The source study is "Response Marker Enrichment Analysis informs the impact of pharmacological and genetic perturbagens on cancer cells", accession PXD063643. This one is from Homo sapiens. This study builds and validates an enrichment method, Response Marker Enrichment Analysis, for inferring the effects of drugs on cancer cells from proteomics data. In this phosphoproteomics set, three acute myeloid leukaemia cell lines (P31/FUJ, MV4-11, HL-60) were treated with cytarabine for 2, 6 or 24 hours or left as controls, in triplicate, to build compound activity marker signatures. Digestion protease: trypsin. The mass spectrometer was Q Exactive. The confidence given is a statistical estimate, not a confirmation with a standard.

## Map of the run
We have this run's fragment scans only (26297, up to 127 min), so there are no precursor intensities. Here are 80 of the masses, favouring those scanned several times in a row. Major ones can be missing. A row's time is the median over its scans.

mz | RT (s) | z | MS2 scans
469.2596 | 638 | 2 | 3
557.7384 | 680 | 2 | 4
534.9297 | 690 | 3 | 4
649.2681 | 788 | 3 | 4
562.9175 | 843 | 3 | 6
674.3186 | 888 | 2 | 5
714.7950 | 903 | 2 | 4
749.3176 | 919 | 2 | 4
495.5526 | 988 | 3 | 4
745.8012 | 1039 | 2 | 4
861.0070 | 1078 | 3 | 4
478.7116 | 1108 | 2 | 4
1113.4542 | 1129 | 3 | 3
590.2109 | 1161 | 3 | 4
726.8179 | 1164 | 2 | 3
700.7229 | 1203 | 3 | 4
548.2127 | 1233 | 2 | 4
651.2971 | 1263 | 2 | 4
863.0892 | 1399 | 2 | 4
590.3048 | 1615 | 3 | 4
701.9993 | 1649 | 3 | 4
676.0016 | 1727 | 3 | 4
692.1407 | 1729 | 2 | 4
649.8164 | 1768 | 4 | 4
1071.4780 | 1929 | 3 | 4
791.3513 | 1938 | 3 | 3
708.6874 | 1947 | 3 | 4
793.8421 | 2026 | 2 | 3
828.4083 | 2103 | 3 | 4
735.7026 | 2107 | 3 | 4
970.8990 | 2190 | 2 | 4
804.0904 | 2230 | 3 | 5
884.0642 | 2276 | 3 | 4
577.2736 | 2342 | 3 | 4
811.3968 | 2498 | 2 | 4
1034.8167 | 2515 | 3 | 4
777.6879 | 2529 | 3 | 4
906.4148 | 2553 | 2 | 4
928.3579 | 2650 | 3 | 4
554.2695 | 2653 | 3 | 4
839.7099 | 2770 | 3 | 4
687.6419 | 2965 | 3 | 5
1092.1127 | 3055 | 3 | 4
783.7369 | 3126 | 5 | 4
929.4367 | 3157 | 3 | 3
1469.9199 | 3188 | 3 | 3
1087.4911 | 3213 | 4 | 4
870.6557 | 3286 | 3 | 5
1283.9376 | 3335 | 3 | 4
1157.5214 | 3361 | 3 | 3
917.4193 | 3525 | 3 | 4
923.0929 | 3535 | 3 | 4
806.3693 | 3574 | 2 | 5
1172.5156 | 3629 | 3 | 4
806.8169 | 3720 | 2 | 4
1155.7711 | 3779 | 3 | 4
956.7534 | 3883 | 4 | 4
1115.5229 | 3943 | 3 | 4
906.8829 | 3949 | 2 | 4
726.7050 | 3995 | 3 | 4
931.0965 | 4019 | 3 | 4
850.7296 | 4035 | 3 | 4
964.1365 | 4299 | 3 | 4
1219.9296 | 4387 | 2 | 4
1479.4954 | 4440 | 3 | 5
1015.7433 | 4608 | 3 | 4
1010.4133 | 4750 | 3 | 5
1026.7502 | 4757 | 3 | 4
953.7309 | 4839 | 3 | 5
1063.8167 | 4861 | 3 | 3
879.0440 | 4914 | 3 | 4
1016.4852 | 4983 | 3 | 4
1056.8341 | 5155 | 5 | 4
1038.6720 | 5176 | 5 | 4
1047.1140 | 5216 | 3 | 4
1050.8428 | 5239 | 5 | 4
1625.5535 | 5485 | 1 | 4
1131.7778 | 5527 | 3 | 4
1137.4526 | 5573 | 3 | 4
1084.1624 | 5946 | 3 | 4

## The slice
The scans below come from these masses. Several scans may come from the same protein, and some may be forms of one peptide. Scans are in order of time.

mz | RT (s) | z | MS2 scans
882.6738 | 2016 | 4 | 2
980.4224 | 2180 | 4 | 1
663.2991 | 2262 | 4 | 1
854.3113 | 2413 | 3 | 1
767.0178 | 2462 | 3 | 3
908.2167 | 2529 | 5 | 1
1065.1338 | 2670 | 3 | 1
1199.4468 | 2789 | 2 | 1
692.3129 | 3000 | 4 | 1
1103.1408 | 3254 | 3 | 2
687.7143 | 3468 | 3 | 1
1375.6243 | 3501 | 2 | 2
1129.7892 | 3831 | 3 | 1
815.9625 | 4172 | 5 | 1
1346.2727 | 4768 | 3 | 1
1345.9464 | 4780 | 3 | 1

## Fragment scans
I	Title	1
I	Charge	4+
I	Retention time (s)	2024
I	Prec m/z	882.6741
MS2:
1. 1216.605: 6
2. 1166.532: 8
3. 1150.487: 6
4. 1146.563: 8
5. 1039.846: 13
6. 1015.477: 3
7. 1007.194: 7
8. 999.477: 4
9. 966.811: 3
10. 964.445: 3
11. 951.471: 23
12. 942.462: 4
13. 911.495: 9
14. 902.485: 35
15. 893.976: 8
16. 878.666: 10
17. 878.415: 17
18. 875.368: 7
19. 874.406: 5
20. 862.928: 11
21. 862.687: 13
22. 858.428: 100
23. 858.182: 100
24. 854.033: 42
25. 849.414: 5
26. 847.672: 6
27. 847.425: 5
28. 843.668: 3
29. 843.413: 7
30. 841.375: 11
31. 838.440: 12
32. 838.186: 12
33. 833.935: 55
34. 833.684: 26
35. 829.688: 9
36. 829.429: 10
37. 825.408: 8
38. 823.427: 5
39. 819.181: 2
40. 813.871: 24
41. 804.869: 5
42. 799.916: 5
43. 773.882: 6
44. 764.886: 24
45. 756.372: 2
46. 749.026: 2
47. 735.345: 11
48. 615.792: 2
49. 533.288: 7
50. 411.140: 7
Ranked matches:
  SRS[Phospho]PITTNHRPSPDPEQRPLRS[Phospho]PLDNMIR (45%)
  S[Phospho]RSPITTNHRPSPDPEQRPLRS[Phospho]PLDNMIR (10%)
Too few site-determining ions to place the modification firmly.
Peak assignments (top candidate): 411.140 b3, 533.288 y4, 615.792 b10 2+, 756.372 b13 2+, 764.886 b14-H3PO4 2+, 804.869 b14-H2O 2+, 813.871 b14 2+, 829.429 y13-H2O 2+, 838.440 y13 2+, 858.182 p-H3PO4 4+, 858.428 p-H3PO4 4+ iso1, 878.415 p-NH3 4+, 878.666 p-NH3 4+ iso1, 902.485 y15-H3PO4 2+, 942.462 y15-H2O 2+, 951.471 y15 2+, 1039.846 y26 3+

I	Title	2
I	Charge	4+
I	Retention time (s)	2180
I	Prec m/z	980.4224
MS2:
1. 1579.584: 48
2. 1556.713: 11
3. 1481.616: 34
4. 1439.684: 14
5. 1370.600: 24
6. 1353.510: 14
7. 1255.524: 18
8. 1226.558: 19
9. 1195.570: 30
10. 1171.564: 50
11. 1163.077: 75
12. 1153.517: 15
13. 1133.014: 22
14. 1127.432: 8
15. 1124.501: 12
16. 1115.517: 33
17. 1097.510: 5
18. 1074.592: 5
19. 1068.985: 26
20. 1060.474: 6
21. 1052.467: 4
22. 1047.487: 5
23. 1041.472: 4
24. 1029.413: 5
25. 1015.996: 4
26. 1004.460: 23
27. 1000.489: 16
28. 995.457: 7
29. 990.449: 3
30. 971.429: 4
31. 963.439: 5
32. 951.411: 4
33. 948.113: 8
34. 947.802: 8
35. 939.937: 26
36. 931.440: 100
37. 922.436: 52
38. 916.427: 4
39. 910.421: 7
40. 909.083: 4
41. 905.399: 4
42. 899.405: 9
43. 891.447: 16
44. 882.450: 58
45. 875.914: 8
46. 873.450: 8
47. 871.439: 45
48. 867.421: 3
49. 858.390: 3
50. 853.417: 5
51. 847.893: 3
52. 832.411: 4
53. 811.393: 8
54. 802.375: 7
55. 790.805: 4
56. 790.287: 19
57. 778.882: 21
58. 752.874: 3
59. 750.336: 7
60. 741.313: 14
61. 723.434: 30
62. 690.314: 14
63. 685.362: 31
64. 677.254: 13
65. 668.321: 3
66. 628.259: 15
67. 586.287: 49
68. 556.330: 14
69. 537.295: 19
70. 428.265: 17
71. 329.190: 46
Ranked matches:
  LTISNGPKNHSVNEEEQEEQGEGS[Phospho]EDEWEQVGPR selected as M+1 (60%)
  LT[Phospho]ISN[Deamidated]GPKNHSVNEEEQEEQGEGSEDEWEQVGPR (10%)
  LTISNGPKNHS[Phospho]VNEEEQEEQGEGSEDEWEQVGPR selected as M+1 (5%)
Peak assignments (top candidate): 329.190 y3, 428.265 y4, 556.330 y5, 685.362 y6, 750.336 y13-H3PO4 2+, 790.805 y13-NH3 2+, 802.375 b15-NH3 2+, 853.417 y7-H2O, 871.439 y7, 995.457 b18-NH3 2+, 1000.489 y8, 1097.510 y9-H2O, 1115.517 y9, 1226.558 y10-H2O, 1370.600 y12-H3PO4, 1579.584 y13-H2O

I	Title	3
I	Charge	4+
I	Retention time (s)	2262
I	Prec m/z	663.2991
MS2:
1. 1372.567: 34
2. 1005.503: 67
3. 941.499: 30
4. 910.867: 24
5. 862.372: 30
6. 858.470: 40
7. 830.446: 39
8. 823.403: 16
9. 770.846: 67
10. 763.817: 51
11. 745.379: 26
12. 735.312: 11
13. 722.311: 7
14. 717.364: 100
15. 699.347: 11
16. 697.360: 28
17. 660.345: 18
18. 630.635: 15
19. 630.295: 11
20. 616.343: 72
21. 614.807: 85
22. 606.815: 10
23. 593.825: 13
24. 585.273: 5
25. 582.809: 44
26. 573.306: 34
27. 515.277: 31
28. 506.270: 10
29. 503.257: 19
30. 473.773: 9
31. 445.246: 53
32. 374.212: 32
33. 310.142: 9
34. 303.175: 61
Ranked matches:
  GPPDFSSDEEREPT[Phospho]PVLGSGAAAAGR (40%)
  GPPDFS[Phospho]SDEEREPTPVLGSGAAAAGR (25%)
  GPPDFSS[Phospho]DEEREPTPVLGSGAAAAGR (20%)
Too few site-determining ions to place the modification firmly.
Peak assignments (top candidate): 303.175 y3, 374.212 y4, 445.246 y5, 573.306 y7, 660.345 y8, 699.347 y9-H2O, 717.364 y9, 722.311 b13 2+, 763.817 b14-H3PO4 2+, 830.446 y10, 910.867 b16 2+

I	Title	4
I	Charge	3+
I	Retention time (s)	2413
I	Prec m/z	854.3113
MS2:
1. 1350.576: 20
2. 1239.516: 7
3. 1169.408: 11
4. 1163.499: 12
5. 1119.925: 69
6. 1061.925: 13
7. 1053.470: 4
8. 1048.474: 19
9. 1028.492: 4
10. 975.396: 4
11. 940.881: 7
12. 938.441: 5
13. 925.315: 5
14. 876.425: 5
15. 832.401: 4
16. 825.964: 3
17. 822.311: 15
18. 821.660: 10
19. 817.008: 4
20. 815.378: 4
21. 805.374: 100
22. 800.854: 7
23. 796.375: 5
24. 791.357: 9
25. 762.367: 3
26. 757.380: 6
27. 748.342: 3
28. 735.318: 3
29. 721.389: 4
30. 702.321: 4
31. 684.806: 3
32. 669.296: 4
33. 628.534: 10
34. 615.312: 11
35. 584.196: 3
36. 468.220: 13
Ranked matches:
  SHDEDS[Phospho]ERC[Carbamidomethyl]SDDGDNFFSFSK (50%)
  SHDEDSERC[Carbamidomethyl]S[Phospho]DDGDNFFSFSK (35%)
Too few site-determining ions to place the modification firmly.
Peak assignments (top candidate): 584.196 b5, 615.312 y5, 821.660 p-H3PO4 3+, 876.425 y7, 1048.474 y9, 1119.925 y19-H3PO4 2+, 1163.499 y10

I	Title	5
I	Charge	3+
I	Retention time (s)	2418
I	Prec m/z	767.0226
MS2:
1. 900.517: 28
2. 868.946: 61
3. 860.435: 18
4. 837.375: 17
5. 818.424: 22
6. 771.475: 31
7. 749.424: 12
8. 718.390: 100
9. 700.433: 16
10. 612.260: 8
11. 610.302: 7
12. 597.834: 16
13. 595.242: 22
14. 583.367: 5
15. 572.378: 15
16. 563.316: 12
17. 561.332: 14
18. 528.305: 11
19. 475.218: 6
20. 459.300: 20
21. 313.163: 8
Ranked matches:
  [Gln->pyro-Glu]-QQPQPSQTES[Phospho]PQEAQIIQAK (80%)
  [Gln->pyro-Glu]-QQPQPS[Phospho]QTESPQEAQIIQAK (5%)
Too few site-determining ions to place the modification firmly.
Peak assignments (top candidate): 459.300 y4, 563.316 y10 2+, 572.378 y5, 597.834 y11-H3PO4 2+, 700.433 y6, 771.475 y7, 868.946 y16-H3PO4 2+, 900.517 y8

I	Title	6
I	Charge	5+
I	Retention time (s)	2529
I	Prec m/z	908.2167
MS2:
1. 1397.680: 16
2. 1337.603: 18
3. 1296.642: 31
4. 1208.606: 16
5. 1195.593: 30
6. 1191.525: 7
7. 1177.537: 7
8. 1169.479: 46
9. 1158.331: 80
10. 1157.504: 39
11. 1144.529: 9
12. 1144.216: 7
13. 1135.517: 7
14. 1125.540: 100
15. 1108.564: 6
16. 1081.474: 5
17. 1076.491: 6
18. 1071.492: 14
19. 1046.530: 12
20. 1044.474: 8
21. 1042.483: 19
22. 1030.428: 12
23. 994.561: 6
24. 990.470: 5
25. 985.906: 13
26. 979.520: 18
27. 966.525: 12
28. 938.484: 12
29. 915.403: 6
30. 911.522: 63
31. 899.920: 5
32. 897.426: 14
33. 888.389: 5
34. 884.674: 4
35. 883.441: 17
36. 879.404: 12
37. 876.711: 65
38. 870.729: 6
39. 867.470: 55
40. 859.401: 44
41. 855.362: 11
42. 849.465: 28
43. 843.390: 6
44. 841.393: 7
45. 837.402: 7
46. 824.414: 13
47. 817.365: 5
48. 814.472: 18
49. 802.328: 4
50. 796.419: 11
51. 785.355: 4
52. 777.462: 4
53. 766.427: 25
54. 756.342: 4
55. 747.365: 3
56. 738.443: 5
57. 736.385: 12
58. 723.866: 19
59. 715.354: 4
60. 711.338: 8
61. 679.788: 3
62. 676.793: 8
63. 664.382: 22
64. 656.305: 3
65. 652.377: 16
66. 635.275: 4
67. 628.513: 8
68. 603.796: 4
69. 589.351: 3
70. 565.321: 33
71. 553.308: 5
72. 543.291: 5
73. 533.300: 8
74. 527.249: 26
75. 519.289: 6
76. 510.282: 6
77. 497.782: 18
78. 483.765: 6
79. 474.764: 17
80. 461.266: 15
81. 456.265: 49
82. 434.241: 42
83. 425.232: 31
Ranked matches:
  AVRPEVNTVASSDEVC[Carbamidomethyl]DGDREKEEPPS[Phospho]PIEAT[Phospho]PPQSLLEK selected as M+1 (65%)
  AVRPEVNTVAS[Phospho]SDEVC[Carbamidomethyl]DGDREKEEPPSPIEAT[Phospho]PPQSLLEK selected as M+1 (15%)
  AVRPEVNTVASS[Phospho]DEVC[Carbamidomethyl]DGDREKEEPPSPIEAT[Phospho]PPQSLLEK selected as M+1 (10%)
Too few site-determining ions to place the modification firmly.
Peak assignments (top candidate): 425.232 b8-H2O 2+, 434.241 b8 2+, 456.265 y8 2+, 474.764 b9-H2O 2+, 483.765 b9 2+, 497.782 y9-H3PO4 2+, 510.282 b10-H2O 2+, 519.289 b10 2+, 533.300 y10-H3PO4 2+, 543.291 internal REKE, 553.308 b5, 589.351 y5, 652.377 b6, 766.427 b7, 814.472 y7, 849.465 b8-H2O, 867.470 b8, 883.441 y16-H3PO4 2+, 911.522 y8, 915.403 b17 2+, 966.525 b9, 994.561 y9-H3PO4, 1044.474 b28 3+, 1125.540 y19 2+, 1135.517 b21-NH3 2+

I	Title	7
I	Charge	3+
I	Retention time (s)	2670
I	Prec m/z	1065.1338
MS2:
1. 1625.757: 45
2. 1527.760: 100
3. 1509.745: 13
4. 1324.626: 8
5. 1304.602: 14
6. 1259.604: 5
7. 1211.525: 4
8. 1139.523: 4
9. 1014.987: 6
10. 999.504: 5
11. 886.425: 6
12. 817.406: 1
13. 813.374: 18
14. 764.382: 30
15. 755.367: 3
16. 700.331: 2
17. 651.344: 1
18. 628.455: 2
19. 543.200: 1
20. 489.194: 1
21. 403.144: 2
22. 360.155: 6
Ranked matches:
  MDIETNDTFSDEAVPESSKIS[Phospho]QENEIGK (70%)
  MDIETNDTFSDEAVPES[Phospho]SKISQENEIGK (10%)
  MDIETNDTFSDEAVPESS[Phospho]KISQENEIGK (10%)
Too few site-determining ions to place the modification firmly.
Peak assignments (top candidate): 360.155 b3, 403.144 internal SDEA, 489.194 b4, 651.344 y12-H3PO4 2+, 700.331 y12 2+, 764.382 y14-H3PO4 2+, 813.374 y14 2+, 817.406 y7, 886.425 y8-H3PO4, 999.504 y9-H3PO4, 1014.987 y19-H3PO4 2+, 1527.760 y14-H3PO4, 1625.757 y14

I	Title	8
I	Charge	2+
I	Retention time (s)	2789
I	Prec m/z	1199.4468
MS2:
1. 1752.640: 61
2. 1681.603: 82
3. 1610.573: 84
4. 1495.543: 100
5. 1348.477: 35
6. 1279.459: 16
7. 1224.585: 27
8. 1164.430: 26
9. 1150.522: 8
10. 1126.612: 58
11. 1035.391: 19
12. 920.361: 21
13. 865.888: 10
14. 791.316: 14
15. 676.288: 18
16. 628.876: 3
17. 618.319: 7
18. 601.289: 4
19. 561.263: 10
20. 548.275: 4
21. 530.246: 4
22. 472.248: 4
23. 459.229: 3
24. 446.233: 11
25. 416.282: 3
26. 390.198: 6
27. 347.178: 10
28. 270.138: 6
Ranked matches:
  FLESAAADFS[Phospho]DEDEDDDVDGR (99%)
Peak assignments: 390.198 b3, 446.233 y4, 459.229 b4-H2O, 548.275 b5, 561.263 y5, 601.289 b6-H2O, 676.288 y6, 791.316 y7, 920.361 y8, 1035.391 y9, 1164.430 y10, 1279.459 y11, 1348.477 y12-H3PO4, 1495.543 y13-H3PO4, 1610.573 y14-H3PO4, 1681.603 y15-H3PO4, 1752.640 y16-H3PO4

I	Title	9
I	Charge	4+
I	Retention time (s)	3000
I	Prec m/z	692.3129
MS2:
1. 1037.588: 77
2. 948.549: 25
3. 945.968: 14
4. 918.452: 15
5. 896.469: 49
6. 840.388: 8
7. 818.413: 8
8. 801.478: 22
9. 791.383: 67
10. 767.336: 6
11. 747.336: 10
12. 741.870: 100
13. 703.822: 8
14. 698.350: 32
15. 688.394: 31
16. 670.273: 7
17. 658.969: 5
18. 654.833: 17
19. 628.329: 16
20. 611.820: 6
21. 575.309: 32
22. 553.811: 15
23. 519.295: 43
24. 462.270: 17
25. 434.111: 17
Ranked matches:
  [Acetyl]-M[Oxidation]EDLDQSPLVSSSDS[Phospho]PPRPQPAFK (85%)
  [Acetyl]-M[Oxidation]EDLDQSPLVSSS[Phospho]DSPPRPQPAFK (5%)
Too few site-determining ions to place the modification firmly.
Peak assignments (top candidate): 462.270 y4, 519.295 y9 2+, 553.811 y10-H3PO4 2+, 654.833 y12-H3PO4 2+, 698.350 y13-H3PO4 2+, 703.822 y12 2+, 741.870 y14-H3PO4 2+, 747.336 y13 2+, 840.388 y15 2+, 896.469 y17-H3PO4 2+, 1037.588 y9

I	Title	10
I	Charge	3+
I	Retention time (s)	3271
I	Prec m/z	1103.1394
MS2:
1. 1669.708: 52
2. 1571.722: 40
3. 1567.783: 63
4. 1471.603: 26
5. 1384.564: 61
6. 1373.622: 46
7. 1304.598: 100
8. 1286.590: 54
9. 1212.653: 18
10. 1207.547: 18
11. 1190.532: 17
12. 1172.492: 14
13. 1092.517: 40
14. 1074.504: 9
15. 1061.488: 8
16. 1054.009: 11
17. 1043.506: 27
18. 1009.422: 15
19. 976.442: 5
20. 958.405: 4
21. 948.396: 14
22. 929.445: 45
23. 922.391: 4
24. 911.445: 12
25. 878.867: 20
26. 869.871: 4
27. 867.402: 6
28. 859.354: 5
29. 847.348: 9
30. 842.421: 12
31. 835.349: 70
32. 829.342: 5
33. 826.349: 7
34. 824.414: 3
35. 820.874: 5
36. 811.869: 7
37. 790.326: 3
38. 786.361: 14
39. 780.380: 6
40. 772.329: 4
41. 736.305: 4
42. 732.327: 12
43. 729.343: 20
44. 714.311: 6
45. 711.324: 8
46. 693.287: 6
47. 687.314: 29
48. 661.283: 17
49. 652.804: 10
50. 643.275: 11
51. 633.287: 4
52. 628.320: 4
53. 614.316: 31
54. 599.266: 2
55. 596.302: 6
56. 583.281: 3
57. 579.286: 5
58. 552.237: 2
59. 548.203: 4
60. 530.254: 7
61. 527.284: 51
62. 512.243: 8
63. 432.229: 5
Ranked matches:
  ALSEEM[Oxidation]ADTLEEGSASPTS[Phospho]PDYSLDSPGPEK selected as M+1 (65%)
  ALSEEM[Oxidation]ADTLEEGSASPTSPDYS[Phospho]LDSPGPEK selected as M+1 (20%)
  ALSEEMADTLEEGSASP[Oxidation]TS[Phospho]PDYSLDSPGPEK selected as M+1 (5%)
Too few site-determining ions to place the modification firmly.
Peak assignments (top candidate): 512.243 b5-H2O, 527.284 y5, 530.254 b5, 596.302 y6-H2O, 614.316 y6, 652.804 y12 2+, 687.314 y13-H3PO4 2+, 711.324 y7-H2O, 729.343 y7, 736.305 y13 2+, 786.361 y15-H3PO4 2+, 824.414 y8-H2O, 826.349 y15-H2O 2+, 835.349 y15 2+, 842.421 y8, 869.871 y16-H2O 2+, 878.867 y16 2+, 911.445 y9-H2O, 929.445 y9, 1074.504 y10-H2O, 1092.517 y10, 1190.532 y11-NH3, 1207.547 y11, 1286.590 y12-H2O, 1304.598 y12, 1373.622 y13-H3PO4, 1471.603 y13, 1571.722 y15-H3PO4, 1669.708 y15

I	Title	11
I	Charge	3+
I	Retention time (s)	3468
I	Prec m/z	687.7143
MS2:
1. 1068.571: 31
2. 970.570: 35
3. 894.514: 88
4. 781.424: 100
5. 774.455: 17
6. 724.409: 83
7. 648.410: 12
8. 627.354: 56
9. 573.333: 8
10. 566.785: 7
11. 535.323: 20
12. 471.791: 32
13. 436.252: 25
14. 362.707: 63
Ranked matches:
  APAPVVLGS[Phospho]PVVLGPPVGQAR (90%)
Peak assignments: 362.707 y7 2+, 436.252 b5, 535.323 b6, 627.354 y6, 648.410 b7, 724.409 y7, 774.455 b9-H3PO4, 781.424 y8, 894.514 y9, 970.570 b11-H3PO4

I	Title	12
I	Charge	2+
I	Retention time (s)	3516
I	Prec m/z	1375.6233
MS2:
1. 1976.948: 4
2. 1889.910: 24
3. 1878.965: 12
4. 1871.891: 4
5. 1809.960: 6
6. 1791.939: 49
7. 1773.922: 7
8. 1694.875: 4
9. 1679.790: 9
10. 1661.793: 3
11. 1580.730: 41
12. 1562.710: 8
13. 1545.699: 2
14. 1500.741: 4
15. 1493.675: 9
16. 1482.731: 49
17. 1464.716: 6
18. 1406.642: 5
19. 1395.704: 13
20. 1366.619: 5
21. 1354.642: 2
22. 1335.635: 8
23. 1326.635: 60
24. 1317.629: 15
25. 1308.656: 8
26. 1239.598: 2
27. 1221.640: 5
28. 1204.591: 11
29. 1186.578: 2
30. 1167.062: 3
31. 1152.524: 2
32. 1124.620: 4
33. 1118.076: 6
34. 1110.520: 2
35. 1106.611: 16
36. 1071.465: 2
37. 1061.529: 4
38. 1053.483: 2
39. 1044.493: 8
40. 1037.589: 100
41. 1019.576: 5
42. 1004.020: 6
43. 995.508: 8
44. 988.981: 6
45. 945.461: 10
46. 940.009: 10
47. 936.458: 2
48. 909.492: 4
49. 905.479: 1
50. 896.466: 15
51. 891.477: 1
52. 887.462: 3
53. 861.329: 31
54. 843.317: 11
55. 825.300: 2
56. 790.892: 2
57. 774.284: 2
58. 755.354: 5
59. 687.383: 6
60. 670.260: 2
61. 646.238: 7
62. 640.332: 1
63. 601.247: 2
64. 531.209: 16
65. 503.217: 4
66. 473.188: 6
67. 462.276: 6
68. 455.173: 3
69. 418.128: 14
Ranked matches:
  [Acetyl]-MEDLDQSPLVSSSDS[Phospho]PPRPQPAFK (99%)
Peak assignments: 418.128 b3, 462.276 y4, 473.188 internal EDLD, 503.217 a4, 531.209 b4, 646.238 b5, 687.383 y6, 843.317 b7-H2O, 861.329 b7, 896.466 y17-H3PO4 2+, 936.458 y17-H2O 2+, 945.461 y17 2+, 988.981 y18 2+, 1004.020 y19-H3PO4 2+, 1037.589 y9, 1044.493 y19-NH3 2+, 1061.529 y20-H3PO4 2+, 1071.465 b9, 1106.611 y10-H3PO4, 1110.520 y20 2+, 1118.076 y21-H3PO4 2+, 1152.524 b10-H2O, 1167.062 y21 2+, 1186.578 y10-H2O, 1204.591 y10, 1221.640 y11-H3PO4, 1308.656 y12-H3PO4, 1326.635 p-H3PO4 2+, 1366.619 p-H2O 2+, 1395.704 y13-H3PO4, 1406.642 y12, 1482.731 y14-H3PO4, 1493.675 y13, 1562.710 y14-H2O, 1679.790 y15, 1694.875 y16-H3PO4, 1791.939 y17-H3PO4, 1871.891 y17-H2O, 1878.965 y18-H3PO4, 1889.910 y17, 1976.948 y18

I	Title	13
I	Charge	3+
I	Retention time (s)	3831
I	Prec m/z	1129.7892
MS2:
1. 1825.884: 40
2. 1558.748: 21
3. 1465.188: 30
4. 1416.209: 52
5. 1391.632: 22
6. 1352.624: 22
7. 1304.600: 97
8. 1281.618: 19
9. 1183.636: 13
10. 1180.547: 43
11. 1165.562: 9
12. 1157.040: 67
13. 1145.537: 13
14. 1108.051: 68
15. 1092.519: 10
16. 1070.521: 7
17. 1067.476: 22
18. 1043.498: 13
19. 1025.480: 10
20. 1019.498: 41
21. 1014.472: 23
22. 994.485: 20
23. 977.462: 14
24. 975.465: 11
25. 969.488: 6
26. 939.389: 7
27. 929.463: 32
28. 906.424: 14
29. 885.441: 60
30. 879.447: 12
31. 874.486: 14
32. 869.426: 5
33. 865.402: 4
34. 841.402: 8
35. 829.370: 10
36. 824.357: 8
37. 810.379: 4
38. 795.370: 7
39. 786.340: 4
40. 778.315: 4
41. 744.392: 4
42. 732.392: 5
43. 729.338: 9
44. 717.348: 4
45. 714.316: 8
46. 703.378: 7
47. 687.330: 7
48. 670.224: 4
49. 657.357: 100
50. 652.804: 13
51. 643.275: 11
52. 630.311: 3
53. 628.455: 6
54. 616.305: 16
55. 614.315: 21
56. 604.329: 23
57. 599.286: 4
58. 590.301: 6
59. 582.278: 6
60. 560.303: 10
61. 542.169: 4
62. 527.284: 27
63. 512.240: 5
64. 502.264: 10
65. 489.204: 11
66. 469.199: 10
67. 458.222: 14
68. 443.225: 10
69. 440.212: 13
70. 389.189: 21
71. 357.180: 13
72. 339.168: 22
Ranked matches:
  ALS[Phospho]EEM[Oxidation]ADTLEEGSAS[Phospho]PTSPDYSLDSPGPEK selected as M+1 (50%)
  ALSEEM[Oxidation]ADT[Phospho]LEEGSAS[Phospho]PTSPDYSLDSPGPEK selected as M+1 (25%)
  ALSEEM[Oxidation]ADTLEEGS[Phospho]AS[Phospho]PTSPDYSLDSPGPEK selected as M+1 (10%)
Too few site-determining ions to place the modification firmly.
Peak assignments (top candidate): 512.240 b5-H3PO4, 527.284 y5, 614.315 y6, 652.804 y12 2+, 729.338 y7, 795.370 y15 2+, 865.402 y17-H3PO4 2+, 929.463 y9, 1092.519 y10, 1304.600 y12, 1391.632 y13

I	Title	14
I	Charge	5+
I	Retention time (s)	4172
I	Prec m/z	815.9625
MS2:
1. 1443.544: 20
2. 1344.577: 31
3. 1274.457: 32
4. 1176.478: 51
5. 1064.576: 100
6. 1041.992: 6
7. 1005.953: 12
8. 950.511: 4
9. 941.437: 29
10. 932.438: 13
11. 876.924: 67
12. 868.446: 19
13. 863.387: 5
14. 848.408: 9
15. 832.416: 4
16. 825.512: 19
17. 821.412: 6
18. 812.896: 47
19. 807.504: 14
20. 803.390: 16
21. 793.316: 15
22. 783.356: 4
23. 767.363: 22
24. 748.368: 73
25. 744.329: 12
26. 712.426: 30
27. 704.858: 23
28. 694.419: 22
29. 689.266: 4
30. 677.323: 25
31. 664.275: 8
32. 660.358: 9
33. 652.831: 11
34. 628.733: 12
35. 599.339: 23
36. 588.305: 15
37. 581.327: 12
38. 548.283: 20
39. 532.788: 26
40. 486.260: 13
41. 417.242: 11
Ranked matches:
  LLTAAELLLDY[Phospho]DTGS[Phospho]EEAEEGAESSQEPVAHTVSEPK (35%)
  LLTAAELLLDYDT[Phospho]GS[Phospho]EEAEEGAESSQEPVAHTVSEPK (35%)
  LLTAAELLLDY[Phospho]DT[Phospho]GSEEAEEGAESSQEPVAHTVSEPK (20%)
Too few site-determining ions to place the modification firmly.
Peak assignments (top candidate): 532.788 y10 2+, 581.327 b6-H2O, 588.305 y11-H2O 2+, 599.339 b6, 652.831 y12-NH3 2+, 660.358 y6, 694.419 b7-H2O, 704.858 y13 2+, 712.426 b7, 748.368 y14 2+, 807.504 b8-H2O, 812.896 y15 2+, 825.512 b8, 848.408 y16 2+, 868.446 y8, 876.924 y17 2+, 932.438 y18-H2O 2+, 941.437 y18 2+, 950.511 y9-NH3, 1005.953 y19 2+, 1064.576 y10

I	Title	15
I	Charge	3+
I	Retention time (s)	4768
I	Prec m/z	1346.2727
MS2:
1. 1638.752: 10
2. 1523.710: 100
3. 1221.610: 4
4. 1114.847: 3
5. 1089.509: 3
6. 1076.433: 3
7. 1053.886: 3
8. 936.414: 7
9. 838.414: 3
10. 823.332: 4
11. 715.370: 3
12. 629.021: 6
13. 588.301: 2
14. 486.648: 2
Ranked matches:
  DDPNTNAVATEETRSES[Phospho]ELLFLPDYLVLSNC[Carbamidomethyl]ETGR selected as M+1 (10%)
  DDPNTNAVATEETRS[Phospho]ESELLFLPDYLVLSNC[Carbamidomethyl]ETGR selected as M+1 (10%)
  DDPNT[Phospho]NAVATEETRSESELLFLPDYLVLSNC[Carbamidomethyl]ETGR selected as M+1 (10%)
  DDPNTNAVAT[Phospho]EETRSESELLFLPDYLVLSNC[Carbamidomethyl]ETGR selected as M+1 (5%)
Too few site-determining ions to place the modification firmly.
Peak assignments (top candidate): 588.301 internal PDYLV, 823.332 y7, 936.414 y8, 1523.710 y13

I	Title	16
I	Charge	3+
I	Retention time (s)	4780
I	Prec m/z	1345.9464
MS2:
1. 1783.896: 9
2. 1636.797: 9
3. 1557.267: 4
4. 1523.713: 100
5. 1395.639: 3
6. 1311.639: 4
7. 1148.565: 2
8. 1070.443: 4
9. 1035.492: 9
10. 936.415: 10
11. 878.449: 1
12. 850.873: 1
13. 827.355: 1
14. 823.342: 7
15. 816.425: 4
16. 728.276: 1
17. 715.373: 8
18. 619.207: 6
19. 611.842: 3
Ranked matches:
  DDPNTNAVATEETRSES[Phospho]ELLFLPDYLVLSNC[Carbamidomethyl]ETGR (25%)
  DDPNTNAVATEETRS[Phospho]ESELLFLPDYLVLSNC[Carbamidomethyl]ETGR (25%)
  DDPNTNAVAT[Phospho]EETRSESELLFLPDYLVLSNC[Carbamidomethyl]ETGR (20%)
  DDPNTNAVATEET[Phospho]RSESELLFLPDYLVLSNC[Carbamidomethyl]ETGR (15%)
Too few site-determining ions to place the modification firmly.
Peak assignments (top candidate): 728.276 b7, 823.342 y7, 827.355 b8, 936.415 y8, 1035.492 y9, 1070.443 b19 2+, 1148.565 y10, 1311.639 y11, 1395.639 b25-H3PO4 2+, 1523.713 y13, 1636.797 y14, 1783.896 y15

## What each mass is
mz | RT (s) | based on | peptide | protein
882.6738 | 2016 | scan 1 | SRS[Phospho]PITTNHRPSPDPEQRPLRS[Phospho]PLDNMIR (only a guess) | ETV6, if the peptide is right
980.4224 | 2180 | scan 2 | LTISNGPKNHSVNEEEQEEQGEGS[Phospho]EDEWEQVGPR selected as M+1 (uncertain) | USP10, if the peptide is right
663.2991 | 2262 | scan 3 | GPPDFSSDEEREPT[Phospho]PVLGSGAAAAGR (site uncertain) | TMPO
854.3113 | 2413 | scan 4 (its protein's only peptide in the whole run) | SHDEDS[Phospho]ERC[Carbamidomethyl]SDDGDNFFSFSK (site uncertain) | ZNF597 (rests on one peptide)
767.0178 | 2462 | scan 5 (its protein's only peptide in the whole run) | [Gln->pyro-Glu]-QQPQPSQTES[Phospho]PQEAQIIQAK (site uncertain) | CCNE2 (rests on one peptide)
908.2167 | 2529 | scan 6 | AVRPEVNTVASSDEVC[Carbamidomethyl]DGDREKEEPPS[Phospho]PIEAT[Phospho]PPQSLLEK selected as M+1 (site uncertain) | PHF2
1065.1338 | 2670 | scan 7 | MDIETNDTFSDEAVPESSKIS[Phospho]QENEIGK (site uncertain) | NBN
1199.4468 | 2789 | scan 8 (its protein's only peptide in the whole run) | FLESAAADFS[Phospho]DEDEDDDVDGR | STRN (rests on one peptide)
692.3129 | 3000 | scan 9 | [Acetyl]-M[Oxidation]EDLDQSPLVSSSDS[Phospho]PPRPQPAFK (site uncertain) | RTN4
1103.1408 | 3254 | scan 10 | ALSEEM[Oxidation]ADTLEEGSASPTS[Phospho]PDYSLDSPGPEK selected as M+1 (site uncertain) | SASH3
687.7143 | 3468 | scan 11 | APAPVVLGS[Phospho]PVVLGPPVGQAR | ZNF574
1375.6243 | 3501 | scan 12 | [Acetyl]-MEDLDQSPLVSSSDS[Phospho]PPRPQPAFK | RTN4
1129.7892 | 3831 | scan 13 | ALS[Phospho]EEM[Oxidation]ADTLEEGSAS[Phospho]PTSPDYSLDSPGPEK selected as M+1 (only a guess) | SASH3, if the peptide is right
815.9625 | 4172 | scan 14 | LLTAAELLLDY[Phospho]DTGS[Phospho]EEAEEGAESSQEPVAHTVSEPK (site uncertain) | SASH3
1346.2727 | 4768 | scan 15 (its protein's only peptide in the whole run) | DDPNTNAVATEETRSES[Phospho]ELLFLPDYLVLSNC[Carbamidomethyl]ETGR selected as M+1 (only a guess) | GAB3, if the peptide is right (rests on one peptide)
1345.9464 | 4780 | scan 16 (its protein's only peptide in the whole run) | DDPNTNAVATEETRSES[Phospho]ELLFLPDYLVLSNC[Carbamidomethyl]ETGR (site uncertain) | GAB3 (rests on one peptide)

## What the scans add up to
- Scans 10 and 14: 2 peptides of SAM and SH3 domain-containing protein 3 (SASH3, O75995). These scans cover residues 95-125 and 306-342 of its 380 residues. Scan 13 may belong here too.